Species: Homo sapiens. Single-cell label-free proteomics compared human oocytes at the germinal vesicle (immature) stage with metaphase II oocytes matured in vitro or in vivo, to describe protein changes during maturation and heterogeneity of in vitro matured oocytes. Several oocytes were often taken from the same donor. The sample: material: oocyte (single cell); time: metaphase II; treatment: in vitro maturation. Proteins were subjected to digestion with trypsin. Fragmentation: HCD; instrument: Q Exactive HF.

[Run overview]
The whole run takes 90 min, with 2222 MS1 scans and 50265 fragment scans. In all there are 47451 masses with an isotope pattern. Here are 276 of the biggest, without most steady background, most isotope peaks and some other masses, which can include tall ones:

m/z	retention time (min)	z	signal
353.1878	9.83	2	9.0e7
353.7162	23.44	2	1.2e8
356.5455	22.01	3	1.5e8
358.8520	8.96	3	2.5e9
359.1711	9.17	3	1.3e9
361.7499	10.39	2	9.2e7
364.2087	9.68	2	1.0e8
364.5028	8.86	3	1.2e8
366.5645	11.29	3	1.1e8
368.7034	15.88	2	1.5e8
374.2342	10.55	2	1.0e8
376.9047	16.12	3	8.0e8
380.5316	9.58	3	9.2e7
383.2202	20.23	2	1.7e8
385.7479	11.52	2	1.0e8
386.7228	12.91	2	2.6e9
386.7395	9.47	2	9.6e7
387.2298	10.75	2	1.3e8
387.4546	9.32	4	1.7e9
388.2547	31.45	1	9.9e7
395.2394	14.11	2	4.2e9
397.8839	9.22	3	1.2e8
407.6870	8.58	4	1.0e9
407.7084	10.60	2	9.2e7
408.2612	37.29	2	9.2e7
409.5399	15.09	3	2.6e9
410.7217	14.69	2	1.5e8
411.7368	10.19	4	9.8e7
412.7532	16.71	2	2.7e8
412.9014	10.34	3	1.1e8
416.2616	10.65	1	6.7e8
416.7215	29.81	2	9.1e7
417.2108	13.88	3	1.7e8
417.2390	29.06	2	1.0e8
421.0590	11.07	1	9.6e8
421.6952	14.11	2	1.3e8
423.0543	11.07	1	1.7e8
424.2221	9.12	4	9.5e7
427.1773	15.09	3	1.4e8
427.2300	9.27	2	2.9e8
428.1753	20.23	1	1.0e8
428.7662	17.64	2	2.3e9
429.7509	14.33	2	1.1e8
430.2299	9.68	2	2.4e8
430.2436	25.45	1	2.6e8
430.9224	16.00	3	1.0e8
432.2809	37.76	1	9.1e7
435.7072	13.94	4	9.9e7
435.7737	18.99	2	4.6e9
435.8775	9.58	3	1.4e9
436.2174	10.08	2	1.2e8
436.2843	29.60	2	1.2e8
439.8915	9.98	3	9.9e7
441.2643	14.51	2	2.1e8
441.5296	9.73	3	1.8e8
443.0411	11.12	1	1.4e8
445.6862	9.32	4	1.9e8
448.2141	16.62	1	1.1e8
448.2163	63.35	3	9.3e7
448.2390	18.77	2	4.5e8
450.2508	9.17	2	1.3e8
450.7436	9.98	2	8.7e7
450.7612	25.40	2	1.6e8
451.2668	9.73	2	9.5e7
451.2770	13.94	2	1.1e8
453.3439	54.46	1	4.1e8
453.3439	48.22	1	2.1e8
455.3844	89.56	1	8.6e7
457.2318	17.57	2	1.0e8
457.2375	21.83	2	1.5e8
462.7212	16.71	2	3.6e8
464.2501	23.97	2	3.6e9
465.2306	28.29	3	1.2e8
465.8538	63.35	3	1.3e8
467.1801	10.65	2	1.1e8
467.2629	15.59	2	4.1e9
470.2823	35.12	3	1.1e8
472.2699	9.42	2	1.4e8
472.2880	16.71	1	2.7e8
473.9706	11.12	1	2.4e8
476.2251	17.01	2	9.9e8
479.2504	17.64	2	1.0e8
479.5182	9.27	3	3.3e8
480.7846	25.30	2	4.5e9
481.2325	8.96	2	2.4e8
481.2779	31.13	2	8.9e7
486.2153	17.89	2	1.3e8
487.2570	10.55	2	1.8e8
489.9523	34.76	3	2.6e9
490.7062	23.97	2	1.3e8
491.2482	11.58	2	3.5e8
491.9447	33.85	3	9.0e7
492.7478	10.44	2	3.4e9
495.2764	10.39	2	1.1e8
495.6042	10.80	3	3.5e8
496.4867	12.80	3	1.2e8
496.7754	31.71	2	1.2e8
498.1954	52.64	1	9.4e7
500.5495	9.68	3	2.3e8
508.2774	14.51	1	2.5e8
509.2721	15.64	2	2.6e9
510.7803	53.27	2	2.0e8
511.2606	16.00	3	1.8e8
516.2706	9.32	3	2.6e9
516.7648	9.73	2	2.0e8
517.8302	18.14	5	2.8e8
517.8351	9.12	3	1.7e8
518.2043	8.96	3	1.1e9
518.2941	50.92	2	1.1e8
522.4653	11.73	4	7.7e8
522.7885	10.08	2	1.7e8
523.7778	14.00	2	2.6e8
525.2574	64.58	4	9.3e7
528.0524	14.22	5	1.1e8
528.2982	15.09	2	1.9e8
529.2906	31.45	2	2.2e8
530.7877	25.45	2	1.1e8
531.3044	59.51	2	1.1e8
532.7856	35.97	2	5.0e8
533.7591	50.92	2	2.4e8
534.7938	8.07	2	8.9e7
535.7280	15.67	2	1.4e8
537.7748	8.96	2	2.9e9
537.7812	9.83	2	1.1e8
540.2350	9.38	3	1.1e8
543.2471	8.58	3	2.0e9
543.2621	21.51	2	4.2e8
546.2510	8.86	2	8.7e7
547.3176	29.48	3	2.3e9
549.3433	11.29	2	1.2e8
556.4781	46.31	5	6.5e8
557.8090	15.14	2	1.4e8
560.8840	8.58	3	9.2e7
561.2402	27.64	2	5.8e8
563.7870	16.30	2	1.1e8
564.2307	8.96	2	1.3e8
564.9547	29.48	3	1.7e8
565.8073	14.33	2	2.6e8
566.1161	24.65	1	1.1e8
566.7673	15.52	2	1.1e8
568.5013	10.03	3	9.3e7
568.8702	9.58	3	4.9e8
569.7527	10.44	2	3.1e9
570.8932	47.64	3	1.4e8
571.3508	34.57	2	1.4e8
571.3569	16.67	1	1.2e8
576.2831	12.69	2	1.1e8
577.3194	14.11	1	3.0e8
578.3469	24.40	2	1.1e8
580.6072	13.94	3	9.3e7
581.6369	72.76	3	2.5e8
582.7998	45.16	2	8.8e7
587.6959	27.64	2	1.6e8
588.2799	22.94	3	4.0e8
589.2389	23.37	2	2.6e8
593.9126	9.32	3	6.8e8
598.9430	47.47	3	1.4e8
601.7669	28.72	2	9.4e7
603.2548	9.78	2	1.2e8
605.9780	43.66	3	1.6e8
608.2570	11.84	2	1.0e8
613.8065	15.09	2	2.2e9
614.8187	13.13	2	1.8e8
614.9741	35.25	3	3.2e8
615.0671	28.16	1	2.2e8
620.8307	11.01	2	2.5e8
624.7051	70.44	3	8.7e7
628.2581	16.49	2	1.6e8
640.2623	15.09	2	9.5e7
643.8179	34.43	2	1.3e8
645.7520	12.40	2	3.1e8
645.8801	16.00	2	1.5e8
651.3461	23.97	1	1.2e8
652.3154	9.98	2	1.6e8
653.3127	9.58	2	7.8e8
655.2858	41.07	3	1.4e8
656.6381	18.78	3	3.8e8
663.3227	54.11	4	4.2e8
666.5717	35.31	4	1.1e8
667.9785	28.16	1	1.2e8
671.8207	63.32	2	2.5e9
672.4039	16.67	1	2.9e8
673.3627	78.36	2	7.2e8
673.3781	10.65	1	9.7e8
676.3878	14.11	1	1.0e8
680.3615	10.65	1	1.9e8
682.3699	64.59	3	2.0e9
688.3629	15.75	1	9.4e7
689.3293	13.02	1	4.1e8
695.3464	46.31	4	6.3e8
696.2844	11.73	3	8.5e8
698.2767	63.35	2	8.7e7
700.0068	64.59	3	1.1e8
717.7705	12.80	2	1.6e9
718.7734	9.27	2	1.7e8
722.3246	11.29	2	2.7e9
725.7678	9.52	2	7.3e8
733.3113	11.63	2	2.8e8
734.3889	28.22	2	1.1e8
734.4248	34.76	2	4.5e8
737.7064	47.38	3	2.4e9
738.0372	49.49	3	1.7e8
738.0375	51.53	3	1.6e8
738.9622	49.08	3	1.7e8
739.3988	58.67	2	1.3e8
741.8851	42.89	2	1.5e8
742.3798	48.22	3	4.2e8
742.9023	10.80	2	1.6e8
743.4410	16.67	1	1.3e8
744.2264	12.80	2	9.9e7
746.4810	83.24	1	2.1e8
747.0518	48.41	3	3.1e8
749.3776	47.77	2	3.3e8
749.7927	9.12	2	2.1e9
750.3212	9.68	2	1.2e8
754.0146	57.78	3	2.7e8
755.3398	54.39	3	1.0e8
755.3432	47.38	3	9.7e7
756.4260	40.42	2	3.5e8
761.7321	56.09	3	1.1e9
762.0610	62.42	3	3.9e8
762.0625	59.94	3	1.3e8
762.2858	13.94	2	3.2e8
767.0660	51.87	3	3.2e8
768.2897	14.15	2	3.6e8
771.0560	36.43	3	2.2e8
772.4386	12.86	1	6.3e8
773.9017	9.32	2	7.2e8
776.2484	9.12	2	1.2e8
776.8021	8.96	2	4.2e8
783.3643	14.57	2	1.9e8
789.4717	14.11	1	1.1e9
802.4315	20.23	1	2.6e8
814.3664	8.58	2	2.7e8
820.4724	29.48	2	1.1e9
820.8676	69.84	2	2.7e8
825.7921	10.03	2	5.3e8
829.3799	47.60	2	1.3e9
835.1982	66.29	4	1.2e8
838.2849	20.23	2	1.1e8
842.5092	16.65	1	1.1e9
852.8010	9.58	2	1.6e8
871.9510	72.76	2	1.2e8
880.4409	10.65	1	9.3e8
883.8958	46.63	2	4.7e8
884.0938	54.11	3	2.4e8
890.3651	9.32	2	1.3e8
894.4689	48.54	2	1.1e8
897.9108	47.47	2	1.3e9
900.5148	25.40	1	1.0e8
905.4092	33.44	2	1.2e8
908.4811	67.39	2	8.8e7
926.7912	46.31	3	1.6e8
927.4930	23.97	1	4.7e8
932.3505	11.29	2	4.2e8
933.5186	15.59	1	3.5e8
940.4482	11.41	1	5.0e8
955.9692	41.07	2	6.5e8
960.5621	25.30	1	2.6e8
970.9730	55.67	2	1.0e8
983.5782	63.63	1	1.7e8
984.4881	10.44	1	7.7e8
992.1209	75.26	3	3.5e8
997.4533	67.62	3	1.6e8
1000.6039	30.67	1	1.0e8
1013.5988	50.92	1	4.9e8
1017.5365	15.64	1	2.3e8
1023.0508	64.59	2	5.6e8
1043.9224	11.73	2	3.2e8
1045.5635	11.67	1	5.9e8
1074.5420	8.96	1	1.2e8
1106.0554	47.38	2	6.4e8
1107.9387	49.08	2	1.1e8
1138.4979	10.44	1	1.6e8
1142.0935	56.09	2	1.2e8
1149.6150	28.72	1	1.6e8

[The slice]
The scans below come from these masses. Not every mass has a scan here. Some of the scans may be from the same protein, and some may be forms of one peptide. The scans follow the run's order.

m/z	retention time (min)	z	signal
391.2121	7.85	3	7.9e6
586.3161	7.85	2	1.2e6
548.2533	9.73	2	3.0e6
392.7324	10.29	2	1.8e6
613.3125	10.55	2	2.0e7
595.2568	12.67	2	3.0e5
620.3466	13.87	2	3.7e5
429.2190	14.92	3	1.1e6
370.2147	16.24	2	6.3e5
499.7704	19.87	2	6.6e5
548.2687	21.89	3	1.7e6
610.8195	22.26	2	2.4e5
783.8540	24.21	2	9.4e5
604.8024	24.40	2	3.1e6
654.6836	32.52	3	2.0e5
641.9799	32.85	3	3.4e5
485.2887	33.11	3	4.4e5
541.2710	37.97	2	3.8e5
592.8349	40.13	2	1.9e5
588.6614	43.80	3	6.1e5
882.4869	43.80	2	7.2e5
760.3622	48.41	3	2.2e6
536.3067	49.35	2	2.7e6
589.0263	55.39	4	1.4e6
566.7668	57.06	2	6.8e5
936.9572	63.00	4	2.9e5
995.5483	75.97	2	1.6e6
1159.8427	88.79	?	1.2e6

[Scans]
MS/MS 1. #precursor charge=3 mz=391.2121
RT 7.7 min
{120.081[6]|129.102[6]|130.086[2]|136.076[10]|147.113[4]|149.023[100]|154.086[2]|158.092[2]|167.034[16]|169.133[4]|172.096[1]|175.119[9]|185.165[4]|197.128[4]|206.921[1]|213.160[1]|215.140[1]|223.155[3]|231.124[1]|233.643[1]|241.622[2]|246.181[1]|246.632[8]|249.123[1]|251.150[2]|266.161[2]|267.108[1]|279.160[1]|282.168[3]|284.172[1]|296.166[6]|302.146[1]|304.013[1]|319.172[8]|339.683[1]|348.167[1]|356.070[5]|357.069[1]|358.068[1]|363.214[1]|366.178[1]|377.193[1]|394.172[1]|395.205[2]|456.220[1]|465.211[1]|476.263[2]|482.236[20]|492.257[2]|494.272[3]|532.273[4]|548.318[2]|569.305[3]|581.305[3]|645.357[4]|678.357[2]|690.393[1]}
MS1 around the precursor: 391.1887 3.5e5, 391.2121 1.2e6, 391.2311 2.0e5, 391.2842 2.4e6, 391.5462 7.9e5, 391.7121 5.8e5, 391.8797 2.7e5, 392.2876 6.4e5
Sequence: KHEVPVYGSR
Posterior probability: 99%
Alternatives: nothing close
Explained peaks:
imm(Y)	136.076
y1-NH3	158.092
y1	175.119
y4 2+	241.622
b2	266.161
b5 2+	296.166
y3-NH3	302.146
y3	319.172
y6 2+	339.683
internal-HEV-H2O	348.167
internal-HEV	366.178
b3-H2O	377.193
b3	395.205
y4-NH3	465.211
b4-H2O	476.263
y4	482.236
b4	494.272
y5	581.305
y6	678.357
b6	690.393

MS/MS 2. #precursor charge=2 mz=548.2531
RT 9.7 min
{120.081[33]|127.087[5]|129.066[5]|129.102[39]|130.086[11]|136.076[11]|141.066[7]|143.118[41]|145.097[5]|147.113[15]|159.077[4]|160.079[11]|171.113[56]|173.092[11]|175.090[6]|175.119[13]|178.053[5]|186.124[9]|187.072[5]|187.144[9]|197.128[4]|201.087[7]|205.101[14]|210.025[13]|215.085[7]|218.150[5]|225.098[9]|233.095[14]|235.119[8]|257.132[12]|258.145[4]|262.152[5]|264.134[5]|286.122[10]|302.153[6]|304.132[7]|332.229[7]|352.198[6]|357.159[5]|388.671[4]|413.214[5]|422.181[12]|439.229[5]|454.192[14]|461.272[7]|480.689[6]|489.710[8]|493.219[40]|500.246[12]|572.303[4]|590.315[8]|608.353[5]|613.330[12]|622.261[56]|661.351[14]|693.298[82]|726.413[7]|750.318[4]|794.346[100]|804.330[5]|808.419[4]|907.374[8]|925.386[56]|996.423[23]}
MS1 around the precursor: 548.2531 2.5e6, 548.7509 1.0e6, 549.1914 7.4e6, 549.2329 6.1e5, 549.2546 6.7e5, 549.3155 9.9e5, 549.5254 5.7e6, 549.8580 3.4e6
Sequence: VAMTAEAC(cam)SR
Posterior probability: 99%
Alternatives: nothing close
Explained peaks:
a2	143.118
internal-TA-CO	145.097
b2	171.113
internal-TA	173.092
y1	175.119
internal-AE	201.087
internal-MT-CO	205.101
internal-MT-H2O	215.085
internal-MT	233.095
y2	262.152
internal-AMT-H2O	286.122
b3	302.153
internal-AMT	304.132
y7-H2O 2+	388.671
y3	422.181
y8-H2O 2+	454.192
y9-H2O 2+	489.710
y4	493.219
y5	622.261
y6	693.298
y7	794.346
y8-H2O	907.374
y8	925.386
y9	996.423

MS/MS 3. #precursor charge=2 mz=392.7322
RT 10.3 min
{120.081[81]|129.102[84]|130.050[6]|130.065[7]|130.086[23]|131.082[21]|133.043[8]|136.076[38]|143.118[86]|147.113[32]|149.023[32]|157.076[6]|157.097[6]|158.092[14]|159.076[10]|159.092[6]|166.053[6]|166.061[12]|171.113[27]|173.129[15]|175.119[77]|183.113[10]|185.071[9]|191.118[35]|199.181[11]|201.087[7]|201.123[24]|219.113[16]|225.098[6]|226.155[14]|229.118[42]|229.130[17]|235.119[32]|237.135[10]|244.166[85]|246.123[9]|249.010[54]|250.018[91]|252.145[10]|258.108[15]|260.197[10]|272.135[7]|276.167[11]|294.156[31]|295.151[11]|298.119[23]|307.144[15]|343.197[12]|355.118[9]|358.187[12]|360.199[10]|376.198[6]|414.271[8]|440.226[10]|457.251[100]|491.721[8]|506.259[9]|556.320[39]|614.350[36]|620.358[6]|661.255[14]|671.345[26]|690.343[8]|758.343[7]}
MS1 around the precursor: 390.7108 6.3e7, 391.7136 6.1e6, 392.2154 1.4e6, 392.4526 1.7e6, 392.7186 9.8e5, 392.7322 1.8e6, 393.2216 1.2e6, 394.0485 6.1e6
Sequence: AVAEGIPK
Posterior probability: 95%
Alternatives: nothing close
Explained peaks:
y1-H2O	129.102
y1-NH3	130.086
a2	143.118
y1	147.113
b2	171.113
y2-H2O	226.155
y2	244.166
y4	414.271
y6	614.350

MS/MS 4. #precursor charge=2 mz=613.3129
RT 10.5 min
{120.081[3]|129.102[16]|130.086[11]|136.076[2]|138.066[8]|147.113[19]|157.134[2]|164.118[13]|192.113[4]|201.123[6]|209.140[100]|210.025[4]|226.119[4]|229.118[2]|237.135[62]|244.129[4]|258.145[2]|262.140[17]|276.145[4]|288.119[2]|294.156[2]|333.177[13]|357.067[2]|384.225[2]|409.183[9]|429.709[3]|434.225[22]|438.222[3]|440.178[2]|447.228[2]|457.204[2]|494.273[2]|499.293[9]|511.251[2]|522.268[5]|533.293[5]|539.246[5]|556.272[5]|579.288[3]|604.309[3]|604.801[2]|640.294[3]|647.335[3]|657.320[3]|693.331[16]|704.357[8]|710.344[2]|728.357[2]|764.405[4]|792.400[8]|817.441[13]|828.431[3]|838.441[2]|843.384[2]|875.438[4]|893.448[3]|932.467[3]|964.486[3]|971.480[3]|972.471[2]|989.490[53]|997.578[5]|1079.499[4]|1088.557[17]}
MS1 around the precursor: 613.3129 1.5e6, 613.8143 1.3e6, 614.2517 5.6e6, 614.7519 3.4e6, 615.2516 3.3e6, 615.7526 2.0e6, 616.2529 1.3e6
Sequence: HVGDLGNVTADK
Posterior probability: 99%
Alternatives: nothing close
Explained peaks:
y1-H2O	129.102
y1-NH3	130.086
y1	147.113
internal-VT	201.123
a2	209.140
internal-DL	229.118
b2	237.135
y2-H2O	244.129
y2	262.140
b3-H2O	276.145
internal-TAD	288.119
b3	294.156
y3	333.177
internal-LGNV	384.225
b4	409.183
y4	434.225
b9-H2O 2+	438.222
b9 2+	447.228
a5	494.273
b5	522.268
y5	533.293
b6	579.288
precursor-H2O 2+	604.309
precursor-NH3 2+	604.801
y6	647.335
b7	693.331
y7	704.357
a8	764.405
b8	792.400
y8	817.441
b9-H2O	875.438
b9	893.448
y9	932.467
b10	964.486
y10-H2O	971.480
y10-NH3	972.471
y10	989.490
y11	1088.557

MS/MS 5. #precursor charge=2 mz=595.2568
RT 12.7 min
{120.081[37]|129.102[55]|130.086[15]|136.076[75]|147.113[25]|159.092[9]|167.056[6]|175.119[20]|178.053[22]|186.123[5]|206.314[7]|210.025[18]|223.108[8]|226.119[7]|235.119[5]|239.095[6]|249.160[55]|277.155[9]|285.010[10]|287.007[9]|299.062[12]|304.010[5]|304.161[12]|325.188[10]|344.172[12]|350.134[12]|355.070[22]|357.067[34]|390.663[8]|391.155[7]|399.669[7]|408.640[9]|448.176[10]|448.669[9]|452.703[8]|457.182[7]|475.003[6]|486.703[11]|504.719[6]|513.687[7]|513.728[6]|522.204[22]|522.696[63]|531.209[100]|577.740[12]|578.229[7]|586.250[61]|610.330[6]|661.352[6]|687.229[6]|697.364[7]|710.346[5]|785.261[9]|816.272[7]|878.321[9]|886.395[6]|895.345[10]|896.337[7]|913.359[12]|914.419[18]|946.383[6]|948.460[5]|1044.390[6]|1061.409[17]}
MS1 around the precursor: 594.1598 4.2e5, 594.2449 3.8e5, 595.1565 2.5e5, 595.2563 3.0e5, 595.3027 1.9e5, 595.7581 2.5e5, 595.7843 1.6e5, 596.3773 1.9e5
Sequence: YIDQEELNK with a calcium ion in place of two protons (+37.947 Da) (unlocalised)
Posterior probability: 90%
Alternatives: nothing close
Explained peaks:
y1-H2O	129.102
y1-NH3	130.086
imm(Y)	136.076
y1	147.113
a2	249.160
b2	277.155
y6-H2O 2+	390.663
y6-NH3 2+	391.155
y6 2+	399.669
y7-H2O 2+	448.176
y7-NH3 2+	448.669
y7 2+	457.182
y8-H2O 2+	504.719
y8 2+	513.728
precursor-H2O 2+	586.250
b5	687.229
b6	816.272
y7-H2O	895.345
y7-NH3	896.337
y7	913.359

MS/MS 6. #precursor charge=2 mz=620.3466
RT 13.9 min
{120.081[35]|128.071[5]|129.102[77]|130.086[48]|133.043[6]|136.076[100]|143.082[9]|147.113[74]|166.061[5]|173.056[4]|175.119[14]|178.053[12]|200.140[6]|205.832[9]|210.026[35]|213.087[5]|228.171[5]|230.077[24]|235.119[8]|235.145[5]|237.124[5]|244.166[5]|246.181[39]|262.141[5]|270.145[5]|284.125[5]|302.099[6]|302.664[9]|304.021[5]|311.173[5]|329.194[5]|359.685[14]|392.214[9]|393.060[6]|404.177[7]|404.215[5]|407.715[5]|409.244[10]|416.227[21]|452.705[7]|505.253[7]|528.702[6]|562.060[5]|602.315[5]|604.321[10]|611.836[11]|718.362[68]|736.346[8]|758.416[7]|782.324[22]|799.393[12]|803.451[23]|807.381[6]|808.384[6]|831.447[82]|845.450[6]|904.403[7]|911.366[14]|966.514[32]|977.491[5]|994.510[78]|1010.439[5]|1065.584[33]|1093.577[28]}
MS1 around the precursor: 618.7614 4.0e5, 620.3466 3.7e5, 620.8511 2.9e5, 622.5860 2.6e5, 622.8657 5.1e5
Sequence: RYQGVNLYVK
Posterior probability: 99%
Alternatives: nothing close
Explained peaks:
y1-H2O	129.102
y1-NH3	130.086
imm(Y)	136.076
y1	147.113
y2-H2O	228.171
y2	246.181
b5 2+	302.664
b6 2+	359.685
y3-NH3	392.214
b7-NH3 2+	407.715
y3	409.244
b7 2+	416.227
b4	505.253
b5	604.321
precursor-NH3 2+	611.836
b6	718.362
a7	803.451
b7	831.447
a8	966.514
b8-NH3	977.491
b8	994.510
a9	1065.584
b9	1093.577

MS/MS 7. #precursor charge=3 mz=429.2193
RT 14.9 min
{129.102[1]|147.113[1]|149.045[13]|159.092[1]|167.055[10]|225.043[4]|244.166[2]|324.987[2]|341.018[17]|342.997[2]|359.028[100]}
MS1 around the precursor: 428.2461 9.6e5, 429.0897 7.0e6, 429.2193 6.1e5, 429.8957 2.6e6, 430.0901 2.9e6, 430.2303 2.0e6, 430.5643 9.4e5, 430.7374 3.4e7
Sequence: C(cam)AMGVSSVIHPK
Posterior probability: 25%
Alternatives: nothing close
Explained peaks:
y1-H2O	129.102
y1	147.113
y2	244.166

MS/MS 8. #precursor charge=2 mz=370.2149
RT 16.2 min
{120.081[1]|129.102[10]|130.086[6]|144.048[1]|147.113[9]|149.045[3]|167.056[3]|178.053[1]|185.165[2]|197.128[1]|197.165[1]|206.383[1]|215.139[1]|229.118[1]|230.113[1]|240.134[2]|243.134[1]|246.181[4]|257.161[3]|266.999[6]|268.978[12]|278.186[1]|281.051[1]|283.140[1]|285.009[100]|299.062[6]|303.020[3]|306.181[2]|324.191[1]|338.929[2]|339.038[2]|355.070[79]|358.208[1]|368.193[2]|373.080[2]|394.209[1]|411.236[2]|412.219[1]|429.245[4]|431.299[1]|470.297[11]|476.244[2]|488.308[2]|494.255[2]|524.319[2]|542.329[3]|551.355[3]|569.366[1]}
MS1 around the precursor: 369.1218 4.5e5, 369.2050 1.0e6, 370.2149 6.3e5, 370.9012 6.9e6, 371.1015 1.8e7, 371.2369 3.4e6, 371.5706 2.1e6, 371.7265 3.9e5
Sequence: no reliable match

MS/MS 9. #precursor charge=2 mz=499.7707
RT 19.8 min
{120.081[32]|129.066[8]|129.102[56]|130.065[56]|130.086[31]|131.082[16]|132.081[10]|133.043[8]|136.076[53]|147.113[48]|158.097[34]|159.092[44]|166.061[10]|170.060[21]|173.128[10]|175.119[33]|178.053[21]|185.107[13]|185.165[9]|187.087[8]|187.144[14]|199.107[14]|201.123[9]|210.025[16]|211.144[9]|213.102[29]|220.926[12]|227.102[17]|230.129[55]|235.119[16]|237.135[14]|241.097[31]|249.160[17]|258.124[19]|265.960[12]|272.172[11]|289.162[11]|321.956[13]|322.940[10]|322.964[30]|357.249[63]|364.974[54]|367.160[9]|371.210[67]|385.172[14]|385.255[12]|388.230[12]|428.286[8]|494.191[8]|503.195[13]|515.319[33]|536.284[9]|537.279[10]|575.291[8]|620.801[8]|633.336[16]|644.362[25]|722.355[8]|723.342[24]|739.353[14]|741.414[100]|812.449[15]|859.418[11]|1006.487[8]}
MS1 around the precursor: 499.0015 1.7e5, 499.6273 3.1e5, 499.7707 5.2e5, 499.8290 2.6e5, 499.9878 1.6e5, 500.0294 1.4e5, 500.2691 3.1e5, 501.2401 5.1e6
Sequence: WAPESAPLK
Posterior probability: 99%
Alternatives: nothing close
Explained peaks:
y1-H2O	129.102
y1-NH3	130.086
y1	147.113
imm(W)	159.092
a2	230.129
y5-H2O 2+	249.160
b2	258.124
y3	357.249
y7 2+	371.210
internal-APES	385.172
y4	428.286
y5	515.319
y6	644.362
y7	741.414
y8	812.449

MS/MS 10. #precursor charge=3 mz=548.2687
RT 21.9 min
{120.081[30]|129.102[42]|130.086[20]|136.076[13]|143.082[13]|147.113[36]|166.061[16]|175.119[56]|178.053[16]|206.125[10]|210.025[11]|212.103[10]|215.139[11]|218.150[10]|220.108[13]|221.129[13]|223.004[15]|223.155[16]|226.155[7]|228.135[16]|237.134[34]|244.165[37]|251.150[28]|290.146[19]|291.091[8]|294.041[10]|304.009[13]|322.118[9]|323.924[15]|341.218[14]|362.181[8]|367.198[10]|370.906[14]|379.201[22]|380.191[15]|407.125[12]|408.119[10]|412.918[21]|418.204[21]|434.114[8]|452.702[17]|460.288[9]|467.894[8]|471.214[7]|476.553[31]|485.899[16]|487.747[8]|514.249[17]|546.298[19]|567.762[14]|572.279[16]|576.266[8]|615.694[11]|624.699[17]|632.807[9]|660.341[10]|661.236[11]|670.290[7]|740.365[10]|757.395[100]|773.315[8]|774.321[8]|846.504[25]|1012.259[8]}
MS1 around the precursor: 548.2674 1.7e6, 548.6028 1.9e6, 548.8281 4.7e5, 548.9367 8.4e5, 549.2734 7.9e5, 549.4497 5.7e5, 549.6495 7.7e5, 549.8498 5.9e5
Sequence: ELHINLIPNKQDR + an iron(III) ion in place of three protons (+52.911 Da) (site open)
Posterior probability: 90%
Alternatives: nothing close
Explained peaks:
y1	175.119
y2	290.146
internal-INL	341.218
y6 2+	379.201
y3	418.204
y4	546.298
y5	660.341
y6-NH3	740.365
y6	757.395
b6	773.315
b6 isotope	774.321

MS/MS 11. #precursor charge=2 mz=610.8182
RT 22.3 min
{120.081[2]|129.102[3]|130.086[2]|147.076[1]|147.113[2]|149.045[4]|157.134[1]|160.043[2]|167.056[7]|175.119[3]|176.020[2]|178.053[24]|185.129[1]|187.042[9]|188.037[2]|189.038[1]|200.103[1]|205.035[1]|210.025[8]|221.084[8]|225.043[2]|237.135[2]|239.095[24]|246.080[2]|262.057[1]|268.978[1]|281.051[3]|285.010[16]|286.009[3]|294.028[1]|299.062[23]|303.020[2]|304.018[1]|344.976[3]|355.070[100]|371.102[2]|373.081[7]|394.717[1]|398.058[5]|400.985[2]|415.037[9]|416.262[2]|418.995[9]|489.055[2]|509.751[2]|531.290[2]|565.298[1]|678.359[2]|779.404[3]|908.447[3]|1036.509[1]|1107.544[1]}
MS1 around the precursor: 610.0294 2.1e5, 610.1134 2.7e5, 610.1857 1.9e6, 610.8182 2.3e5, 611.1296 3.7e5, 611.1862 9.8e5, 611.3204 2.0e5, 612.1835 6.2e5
Sequence: IAQETFDAAVR
Posterior probability: 90%
Alternatives: nothing close
Explained peaks:
imm(F)	120.081
a2	157.134
y1	175.119
b2	185.129
y4	416.262
y9-H2O 2+	509.751
y5	531.290
y6	678.359
y7	779.404
y8	908.447
y9	1036.509
y10	1107.544

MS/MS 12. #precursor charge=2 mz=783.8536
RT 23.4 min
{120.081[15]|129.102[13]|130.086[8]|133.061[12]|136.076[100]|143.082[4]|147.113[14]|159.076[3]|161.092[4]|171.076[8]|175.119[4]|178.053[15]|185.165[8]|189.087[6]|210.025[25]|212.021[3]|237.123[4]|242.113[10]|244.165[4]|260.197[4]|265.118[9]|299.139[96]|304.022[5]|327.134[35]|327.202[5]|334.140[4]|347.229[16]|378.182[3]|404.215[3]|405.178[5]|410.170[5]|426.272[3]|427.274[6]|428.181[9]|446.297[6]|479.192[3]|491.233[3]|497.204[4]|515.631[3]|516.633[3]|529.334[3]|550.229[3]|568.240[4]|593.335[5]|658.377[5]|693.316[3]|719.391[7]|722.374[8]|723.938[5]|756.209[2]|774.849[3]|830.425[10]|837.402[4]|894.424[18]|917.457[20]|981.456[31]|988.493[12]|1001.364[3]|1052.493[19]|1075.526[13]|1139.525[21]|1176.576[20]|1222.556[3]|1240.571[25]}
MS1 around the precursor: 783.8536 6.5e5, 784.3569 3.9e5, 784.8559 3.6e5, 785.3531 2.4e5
Sequence: YYTSASGDEM(ox)VSLK
Posterior probability: 99%
Alternatives: nothing close
Explained peaks:
y1-H2O	129.102
y1-NH3	130.086
imm(Y)	136.076
y1	147.113
internal-SA	159.076
internal-TS-CO	161.092
internal-TS-H2O	171.076
internal-TS	189.087
internal-YT-CO	237.123
y2	260.197
internal-YT	265.118
a2	299.139
b2	327.134
internal-M(ox)VS	334.140
y3	347.229
b3-H2O	410.170
b3	428.181
y4	446.297
y9 2+	491.233
b4-H2O	497.204
y5-CH4SO	529.334
b5-H2O	568.240
y5	593.335
y6-CH4SO	658.377
y13-H2O 2+	693.316
y6	722.374
precursor-H2O 2+	774.849
y8-CH4SO	830.425
y7	837.402
y8	894.424
y9-CH4SO	917.457
y9	981.456
y10-CH4SO	988.493
y10	1052.493
y11-CH4SO	1075.526
y11	1139.525
y12-CH4SO	1176.576
y12-H2O	1222.556
y12	1240.571

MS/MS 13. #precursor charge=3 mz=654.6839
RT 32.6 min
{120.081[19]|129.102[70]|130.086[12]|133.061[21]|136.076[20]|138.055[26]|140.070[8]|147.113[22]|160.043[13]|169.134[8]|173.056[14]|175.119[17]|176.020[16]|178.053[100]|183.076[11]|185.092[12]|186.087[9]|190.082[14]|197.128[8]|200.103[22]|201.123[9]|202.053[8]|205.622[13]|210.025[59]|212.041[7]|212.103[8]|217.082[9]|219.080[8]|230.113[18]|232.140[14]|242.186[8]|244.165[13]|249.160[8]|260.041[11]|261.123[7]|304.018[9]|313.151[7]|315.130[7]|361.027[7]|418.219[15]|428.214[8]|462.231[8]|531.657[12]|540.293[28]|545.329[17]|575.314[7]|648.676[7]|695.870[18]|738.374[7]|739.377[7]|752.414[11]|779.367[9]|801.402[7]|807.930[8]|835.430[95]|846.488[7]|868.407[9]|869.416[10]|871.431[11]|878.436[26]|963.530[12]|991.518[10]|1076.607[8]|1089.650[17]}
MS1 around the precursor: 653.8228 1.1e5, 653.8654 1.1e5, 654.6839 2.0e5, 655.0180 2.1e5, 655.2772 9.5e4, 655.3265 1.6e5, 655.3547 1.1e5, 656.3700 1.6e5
Sequence: QTTQINAELKPYITEGR
Posterior probability: 99%
Alternatives: nothing close
Explained peaks:
imm(Y)	136.076
y1	175.119
b2-H2O	212.103
b2	230.113
y2	232.140
b3-H2O	313.151
internal-NAE	315.130
y7 2+	418.219
internal-INAE	428.214
y4	462.231
y5	575.314
precursor-H2O 3+	648.676
y12 2+	695.870
y6	738.374
b7-H2O	739.377
y13 2+	752.414
y14-NH3 2+	807.930
y7	835.430
b8-H2O	868.407
b8-H2O isotope	869.416
y8	963.530
y9	1076.607

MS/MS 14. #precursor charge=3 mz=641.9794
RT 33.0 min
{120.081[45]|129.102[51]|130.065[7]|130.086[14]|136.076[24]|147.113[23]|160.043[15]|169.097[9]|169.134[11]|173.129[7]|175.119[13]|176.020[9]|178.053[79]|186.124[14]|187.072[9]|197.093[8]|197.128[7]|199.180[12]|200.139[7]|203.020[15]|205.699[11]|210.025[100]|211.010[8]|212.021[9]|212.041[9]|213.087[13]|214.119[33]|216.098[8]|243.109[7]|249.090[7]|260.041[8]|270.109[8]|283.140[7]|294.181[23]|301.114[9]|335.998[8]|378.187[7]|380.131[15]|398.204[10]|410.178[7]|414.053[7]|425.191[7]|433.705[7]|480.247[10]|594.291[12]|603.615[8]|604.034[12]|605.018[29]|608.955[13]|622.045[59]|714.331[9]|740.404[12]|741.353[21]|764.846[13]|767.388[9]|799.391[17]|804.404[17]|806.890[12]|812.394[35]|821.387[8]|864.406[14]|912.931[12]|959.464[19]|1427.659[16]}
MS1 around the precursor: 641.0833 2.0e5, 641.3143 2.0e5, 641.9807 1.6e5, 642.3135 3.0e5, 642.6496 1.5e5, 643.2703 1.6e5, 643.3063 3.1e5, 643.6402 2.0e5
Sequence: VPDGKPENQFAFNGEFK
Posterior probability: 99%
Alternatives: nothing close
Explained peaks:
imm(F)	120.081
y1-H2O	129.102
y1-NH3	130.086
y1	147.113
a2	169.134
b2	197.128
internal-PDG	270.109
y2	294.181
internal-NGE	301.114
internal-PDGK	398.204
y4	480.247
y5	594.291
y16 3+	608.955
y12 2+	714.331
y6	741.353
y14 2+	806.890
y7	812.394
y15 2+	864.406
y16 2+	912.931
y8	959.464
y12	1427.659

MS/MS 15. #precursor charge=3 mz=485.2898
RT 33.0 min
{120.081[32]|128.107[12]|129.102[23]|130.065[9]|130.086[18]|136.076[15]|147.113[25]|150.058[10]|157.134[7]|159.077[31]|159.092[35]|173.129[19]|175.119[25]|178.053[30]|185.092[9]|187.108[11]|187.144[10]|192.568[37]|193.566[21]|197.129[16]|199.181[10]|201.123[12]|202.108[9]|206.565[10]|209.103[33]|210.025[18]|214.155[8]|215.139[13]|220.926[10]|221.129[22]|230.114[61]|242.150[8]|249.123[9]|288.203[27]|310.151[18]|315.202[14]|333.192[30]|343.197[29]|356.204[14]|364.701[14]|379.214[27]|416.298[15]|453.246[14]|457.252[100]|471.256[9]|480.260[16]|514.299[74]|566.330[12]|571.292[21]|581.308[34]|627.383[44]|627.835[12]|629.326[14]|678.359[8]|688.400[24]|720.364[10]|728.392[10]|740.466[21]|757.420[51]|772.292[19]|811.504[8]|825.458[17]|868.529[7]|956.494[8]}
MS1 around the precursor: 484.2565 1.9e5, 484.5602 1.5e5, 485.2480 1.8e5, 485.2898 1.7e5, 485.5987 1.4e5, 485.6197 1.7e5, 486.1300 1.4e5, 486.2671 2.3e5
Sequence: QITQLLPEDLRK
Posterior probability: 90%
Alternatives: nothing close
Explained peaks:
y1-H2O	129.102
y1-NH3	130.086
y1	147.113
a2	214.155
b2	242.150
a3	315.202
b3	343.197
y6 2+	379.214
y3	416.298
b4-H2O	453.246
b4	471.256
y4-NH3	514.299
b5-H2O	566.330
y6	757.420
Likely co-fragmented peptide: AHTMTDDVTFWK [z=3] - b2 209.103, b3 310.151, y2 333.192, y3 480.260, y4 581.308, b7 772.292

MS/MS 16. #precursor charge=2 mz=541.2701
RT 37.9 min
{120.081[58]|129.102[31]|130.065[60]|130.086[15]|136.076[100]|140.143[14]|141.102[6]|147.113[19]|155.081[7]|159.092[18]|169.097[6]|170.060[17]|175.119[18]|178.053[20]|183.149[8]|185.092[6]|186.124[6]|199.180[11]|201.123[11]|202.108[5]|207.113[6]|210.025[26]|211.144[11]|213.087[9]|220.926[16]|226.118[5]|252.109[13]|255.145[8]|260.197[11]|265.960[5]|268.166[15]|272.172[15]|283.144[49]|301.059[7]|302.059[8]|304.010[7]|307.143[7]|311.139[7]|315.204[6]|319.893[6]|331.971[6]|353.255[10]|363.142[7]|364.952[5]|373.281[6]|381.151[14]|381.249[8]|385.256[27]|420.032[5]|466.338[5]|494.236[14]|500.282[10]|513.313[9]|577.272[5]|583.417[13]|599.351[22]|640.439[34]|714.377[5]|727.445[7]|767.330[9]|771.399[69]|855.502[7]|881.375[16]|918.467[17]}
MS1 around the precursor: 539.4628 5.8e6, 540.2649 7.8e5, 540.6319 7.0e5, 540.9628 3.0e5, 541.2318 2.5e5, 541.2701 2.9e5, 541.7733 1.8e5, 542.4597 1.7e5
Sequence: YFGDVDIPR
Posterior probability: 99%
Alternatives: nothing close
Explained peaks:
imm(F)	120.081
imm(Y)	136.076
y1	175.119
internal-IP-CO	183.149
internal-IP	211.144
y2-NH3	255.145
y2	272.172
a2	283.144
b2	311.139
y3	385.256
y4	500.282
y5	599.351
y6	714.377
y7	771.399
y8	918.467
Likely co-fragmented peptide: HNELTGDNVGPLILK [z=3] - y1 147.113, b2 252.109, y2 260.197, y3 373.281, b3 381.151, b4 494.236, y5 583.417, y6 640.439, b7 767.330, b8 881.375

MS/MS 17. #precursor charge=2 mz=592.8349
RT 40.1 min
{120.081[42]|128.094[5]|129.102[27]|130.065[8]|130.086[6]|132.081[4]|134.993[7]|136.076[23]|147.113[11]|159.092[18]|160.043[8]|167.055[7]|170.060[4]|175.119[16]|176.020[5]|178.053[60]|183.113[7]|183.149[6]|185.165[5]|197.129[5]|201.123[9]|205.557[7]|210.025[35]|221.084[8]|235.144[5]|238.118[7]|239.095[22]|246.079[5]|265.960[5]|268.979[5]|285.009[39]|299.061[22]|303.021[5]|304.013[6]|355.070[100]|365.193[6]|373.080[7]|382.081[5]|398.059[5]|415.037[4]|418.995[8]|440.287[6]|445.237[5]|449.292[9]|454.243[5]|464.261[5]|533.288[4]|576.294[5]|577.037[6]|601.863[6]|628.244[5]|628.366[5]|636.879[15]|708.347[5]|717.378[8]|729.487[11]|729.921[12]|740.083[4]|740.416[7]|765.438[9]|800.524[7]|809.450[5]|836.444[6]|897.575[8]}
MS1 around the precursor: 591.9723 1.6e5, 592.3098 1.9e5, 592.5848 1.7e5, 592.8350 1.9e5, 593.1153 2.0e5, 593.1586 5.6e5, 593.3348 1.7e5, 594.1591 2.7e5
Sequence: QLQEVLDIAR
Posterior probability: 55%
Alternatives: nothing close
Explained peaks:
y1	175.119

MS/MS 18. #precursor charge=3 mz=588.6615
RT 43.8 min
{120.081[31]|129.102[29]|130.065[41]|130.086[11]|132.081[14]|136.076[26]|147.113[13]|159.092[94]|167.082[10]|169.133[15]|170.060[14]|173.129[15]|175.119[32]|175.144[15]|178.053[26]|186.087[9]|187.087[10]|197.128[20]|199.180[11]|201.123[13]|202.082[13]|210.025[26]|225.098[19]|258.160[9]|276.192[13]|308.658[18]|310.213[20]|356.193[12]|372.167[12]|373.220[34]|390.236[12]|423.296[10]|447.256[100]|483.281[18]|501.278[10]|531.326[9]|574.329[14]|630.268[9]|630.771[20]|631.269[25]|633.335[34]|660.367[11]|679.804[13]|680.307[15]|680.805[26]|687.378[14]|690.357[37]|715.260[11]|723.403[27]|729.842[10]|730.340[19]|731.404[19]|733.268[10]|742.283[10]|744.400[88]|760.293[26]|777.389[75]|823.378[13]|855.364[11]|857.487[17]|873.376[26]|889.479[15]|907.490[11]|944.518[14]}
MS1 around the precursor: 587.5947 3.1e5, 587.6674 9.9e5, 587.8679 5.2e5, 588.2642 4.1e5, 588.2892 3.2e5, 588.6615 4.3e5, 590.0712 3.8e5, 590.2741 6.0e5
Sequence: PVLIGNEPSLGVSQPTR
Posterior probability: 99%
Alternatives: nothing close
Explained peaks:
a2	169.133
y1	175.119
b2	197.128
b3	310.213
y3-NH3	356.193
y3	373.220
b4	423.296
y4	501.278
y6	687.378
b7	723.403
y7	744.400
y8	857.487
b9-H2O	889.479
b9	907.490
y9	944.518

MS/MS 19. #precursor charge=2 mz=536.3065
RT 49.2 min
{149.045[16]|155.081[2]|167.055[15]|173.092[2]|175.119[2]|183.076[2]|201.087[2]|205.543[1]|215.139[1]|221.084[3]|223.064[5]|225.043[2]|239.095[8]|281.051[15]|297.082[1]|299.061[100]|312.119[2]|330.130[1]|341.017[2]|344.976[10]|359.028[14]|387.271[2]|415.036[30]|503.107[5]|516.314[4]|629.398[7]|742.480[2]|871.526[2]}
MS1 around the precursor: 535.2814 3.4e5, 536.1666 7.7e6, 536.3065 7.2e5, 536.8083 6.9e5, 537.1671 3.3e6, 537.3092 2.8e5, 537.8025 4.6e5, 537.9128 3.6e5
Sequence: EAEILEVLR
Posterior probability: 90%
Alternatives: nothing close
Explained peaks:
a2	173.092
y1	175.119
b2-H2O	183.076
b2	201.087
b3-H2O	312.119
b3	330.130
y3	387.271
y4	516.314
y5	629.398
y6	742.480
y7	871.526

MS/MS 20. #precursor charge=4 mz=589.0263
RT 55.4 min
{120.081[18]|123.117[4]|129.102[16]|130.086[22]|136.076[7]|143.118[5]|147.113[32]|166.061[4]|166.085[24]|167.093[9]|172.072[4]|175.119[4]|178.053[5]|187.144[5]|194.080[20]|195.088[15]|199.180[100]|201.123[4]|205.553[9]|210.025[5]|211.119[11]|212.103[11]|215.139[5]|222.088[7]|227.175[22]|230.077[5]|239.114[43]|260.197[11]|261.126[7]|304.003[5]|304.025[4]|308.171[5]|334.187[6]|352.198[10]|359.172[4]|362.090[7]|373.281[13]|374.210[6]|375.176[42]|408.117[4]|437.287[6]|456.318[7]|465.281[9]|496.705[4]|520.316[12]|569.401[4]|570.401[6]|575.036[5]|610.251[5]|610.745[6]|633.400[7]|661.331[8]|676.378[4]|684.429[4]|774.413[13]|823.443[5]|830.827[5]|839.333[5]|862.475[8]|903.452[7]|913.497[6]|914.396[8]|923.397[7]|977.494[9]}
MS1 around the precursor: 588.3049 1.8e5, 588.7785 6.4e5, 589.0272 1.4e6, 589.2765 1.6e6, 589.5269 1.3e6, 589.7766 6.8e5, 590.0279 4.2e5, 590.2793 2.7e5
Sequence: no reliable match

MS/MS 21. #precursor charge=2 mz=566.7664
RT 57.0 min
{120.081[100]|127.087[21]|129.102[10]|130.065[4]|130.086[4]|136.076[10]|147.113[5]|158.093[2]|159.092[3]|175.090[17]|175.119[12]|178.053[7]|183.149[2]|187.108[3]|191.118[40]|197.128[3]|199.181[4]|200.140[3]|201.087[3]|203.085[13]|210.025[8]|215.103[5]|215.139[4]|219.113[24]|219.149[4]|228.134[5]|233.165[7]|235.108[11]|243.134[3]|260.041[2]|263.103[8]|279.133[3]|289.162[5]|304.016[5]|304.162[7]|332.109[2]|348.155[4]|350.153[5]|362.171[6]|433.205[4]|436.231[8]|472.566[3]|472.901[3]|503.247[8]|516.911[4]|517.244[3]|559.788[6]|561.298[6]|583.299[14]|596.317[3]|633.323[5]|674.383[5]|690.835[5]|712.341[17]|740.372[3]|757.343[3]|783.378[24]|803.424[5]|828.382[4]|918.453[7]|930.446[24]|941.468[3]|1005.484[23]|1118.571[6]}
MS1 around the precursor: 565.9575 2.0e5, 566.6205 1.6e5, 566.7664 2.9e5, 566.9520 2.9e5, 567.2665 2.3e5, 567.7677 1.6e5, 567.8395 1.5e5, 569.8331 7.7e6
Sequence: AMFAEFFGGR
Posterior probability: 99%
Alternatives: nothing close
Explained peaks:
imm(F)	120.081
y1-NH3	158.093
a2	175.090
y1	175.119
internal-FA-CO	191.118
internal-AE	201.087
b2	203.085
internal-FA	219.113
y3	289.162
internal-FAE	348.155
b3	350.153
y4	436.231
y5	583.299
y6	712.341
y7	783.378
y8	930.446

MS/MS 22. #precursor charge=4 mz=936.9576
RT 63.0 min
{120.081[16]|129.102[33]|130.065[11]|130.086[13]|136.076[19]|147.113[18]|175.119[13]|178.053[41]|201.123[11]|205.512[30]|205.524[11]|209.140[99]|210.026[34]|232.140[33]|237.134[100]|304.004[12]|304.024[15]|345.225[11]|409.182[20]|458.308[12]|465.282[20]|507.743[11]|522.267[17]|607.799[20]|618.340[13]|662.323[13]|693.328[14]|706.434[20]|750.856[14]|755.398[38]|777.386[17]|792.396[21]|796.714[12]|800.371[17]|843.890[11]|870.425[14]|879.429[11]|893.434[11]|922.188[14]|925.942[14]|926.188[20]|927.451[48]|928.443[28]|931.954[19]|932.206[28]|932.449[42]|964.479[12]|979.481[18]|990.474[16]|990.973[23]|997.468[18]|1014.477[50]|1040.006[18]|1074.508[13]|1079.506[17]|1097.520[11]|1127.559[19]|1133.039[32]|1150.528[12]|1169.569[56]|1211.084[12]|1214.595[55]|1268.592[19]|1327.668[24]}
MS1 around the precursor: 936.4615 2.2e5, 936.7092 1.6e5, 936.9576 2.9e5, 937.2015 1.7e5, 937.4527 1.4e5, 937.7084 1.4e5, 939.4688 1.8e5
Relative to scan 4, this peptide measures about 2519.19 Da heavier. Shared peaks include that scan's b2, b4, b5, b7, b8 and b10.
Sequence: HVGDLGNVTADKDGVADVSIEDSVISLSGDHC(cam)IIGR with an aluminium ion in place of three protons (+23.958 Da); the site is not settled
Posterior probability: 90%
Alternatives: nothing close
Explained peaks:
y1	175.119
internal-VT	201.123
a2	209.140
y2	232.140
b2	237.134
y3	345.225
b4	409.182
y4	458.308
y9 2+	507.743
b5	522.267
y11 2+	607.799
y5	618.340
b7	693.328
y6	755.398
b8	792.396
y7	870.425
y16 2+	879.429
y8	927.451
precursor-H2O 4+	932.449
b10	964.479
y18 2+	979.481
b30 3+	997.468
y9	1014.477
b11	1079.506
y10	1127.559
y11	1214.595
y12	1327.668

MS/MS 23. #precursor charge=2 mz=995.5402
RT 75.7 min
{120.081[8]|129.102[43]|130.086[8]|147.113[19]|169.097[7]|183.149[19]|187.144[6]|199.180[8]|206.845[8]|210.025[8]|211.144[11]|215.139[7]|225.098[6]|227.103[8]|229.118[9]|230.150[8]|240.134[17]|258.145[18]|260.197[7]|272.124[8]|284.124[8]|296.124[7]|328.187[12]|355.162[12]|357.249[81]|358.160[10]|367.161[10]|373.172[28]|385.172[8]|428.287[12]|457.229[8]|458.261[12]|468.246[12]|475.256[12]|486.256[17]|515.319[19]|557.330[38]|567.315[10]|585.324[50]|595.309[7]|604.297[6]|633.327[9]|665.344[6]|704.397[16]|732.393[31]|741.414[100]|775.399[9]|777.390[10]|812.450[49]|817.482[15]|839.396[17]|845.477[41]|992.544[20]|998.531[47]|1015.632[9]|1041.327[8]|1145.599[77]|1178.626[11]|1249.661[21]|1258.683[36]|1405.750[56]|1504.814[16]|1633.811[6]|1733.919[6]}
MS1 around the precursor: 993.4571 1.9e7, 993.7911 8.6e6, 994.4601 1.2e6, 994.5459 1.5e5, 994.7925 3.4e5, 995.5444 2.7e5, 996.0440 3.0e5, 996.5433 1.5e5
Compared with scan 9, this peptide measures about 991.54 Da heavier. The peaks in common include that scan's y1, y3, y4, y5, y7 and y8. Shifted by that mass: scan 9's b2 to 1249.661 (b10 here).
Sequence: KEDLVFIFWAPESAPLK
Posterior probability: 99%
Alternatives: nothing close
Explained peaks:
imm(F)	120.081
y1-H2O	129.102
y1-NH3	130.086
y1	147.113
internal-AP	169.097
internal-PL-CO	183.149
internal-PL	211.144
internal-PE	227.103
internal-DL	229.118
a2	230.150
b2-H2O	240.134
b2	258.145
y2	260.197
internal-DLV	328.187
b3-H2O	355.162
y3	357.249
internal-EDL	358.160
b3	373.172
internal-APES	385.172
y4	428.287
internal-EDLV	457.229
a4	458.261
b4-H2O	468.246
internal-DLVF	475.256
b4	486.256
y5	515.319
a5	557.330
b5-H2O	567.315
b5	585.324
internal-PESAPL	595.309
b11-NH3 2+	665.344
a6	704.397
b6	732.393
y7	741.414
y8	812.450
a7	817.482
b7	845.477
b8	992.544
y9	998.531
y10	1145.599
b9	1178.626
b10	1249.661
y11	1258.683
y12	1405.750
y13	1504.814

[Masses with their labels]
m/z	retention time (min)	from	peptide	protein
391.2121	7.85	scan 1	KHEVPVYGSR	TLE7
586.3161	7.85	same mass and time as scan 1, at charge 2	KHEVPVYGSR	TLE7
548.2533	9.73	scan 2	VAMTAEAC(cam)SR	TRAF2
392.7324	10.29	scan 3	AVAEGIPK	MMUT
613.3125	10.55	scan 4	HVGDLGNVTADK	SOD1
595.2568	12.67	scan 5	YIDQEELNK, carrying a calcium ion in place of two protons (+37.947 Da) at an undetermined site	HSP90AA1 (or a close relative)
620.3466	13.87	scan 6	RYQGVNLYVK	PABPC1L (or a close relative)
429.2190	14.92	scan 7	C(cam)AMGVSSVIHPK (only a guess)	CPOX, if the peptide is right
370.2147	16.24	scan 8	unknown	-
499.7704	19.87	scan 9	WAPESAPLK	CFL1 (or a close relative)
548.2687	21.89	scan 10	ELHINLIPNKQDR + an iron(III) ion in place of three protons (+52.911 Da) (site open)	HSP90AA1
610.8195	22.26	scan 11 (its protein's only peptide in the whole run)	IAQETFDAAVR	ARMC6 (rests on one peptide)
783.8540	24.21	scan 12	YYTSASGDEM(ox)VSLK	HSP90AA1
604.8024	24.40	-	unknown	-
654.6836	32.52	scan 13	QTTQINAELKPYITEGR	OXNAD1
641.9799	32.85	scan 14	VPDGKPENQFAFNGEFK	PPA2
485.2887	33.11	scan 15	QITQLLPEDLRK	HDDC2
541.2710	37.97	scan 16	YFGDVDIPR	DEPDC7
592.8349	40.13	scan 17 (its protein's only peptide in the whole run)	QLQEVLDIAR (uncertain)	PPIP5K2, if the peptide is right (rests on one peptide)
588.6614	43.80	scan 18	PVLIGNEPSLGVSQPTR	BCAT2
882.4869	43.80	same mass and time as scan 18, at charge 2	PVLIGNEPSLGVSQPTR	BCAT2
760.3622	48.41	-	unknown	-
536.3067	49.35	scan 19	EAEILEVLR	CPOX
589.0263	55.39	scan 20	unknown	-
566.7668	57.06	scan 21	AMFAEFFGGR	DNAJB1
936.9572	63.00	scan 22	HVGDLGNVTADKDGVADVSIEDSVISLSGDHC(cam)IIGR and an aluminium ion in place of three protons (+23.958 Da), position not fixed by the fragments	SOD1
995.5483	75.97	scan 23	KEDLVFIFWAPESAPLK	CFL1 (or a close relative)
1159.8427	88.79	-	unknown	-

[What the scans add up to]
- Scans 4 and 22: 2 peptides of Superoxide dismutase [Cu-Zn] (SOD1, P00441). These scans cover residues 81-116 of its 154 residues.
- Scans 5, 10 and 12: 3 peptides of Heat shock protein HSP 90-alpha (HSP90AA1, P07900). These scans cover residues 75-87, 284-292 and 465-478 of its 732 residues. 1 of the peptides could also come from a close relative.
- Scans 9 and 23: 2 peptides of Cofilin-1 (CFL1, P23528). These scans cover residues 96-112 of its 166 residues. Each could also come from a close relative.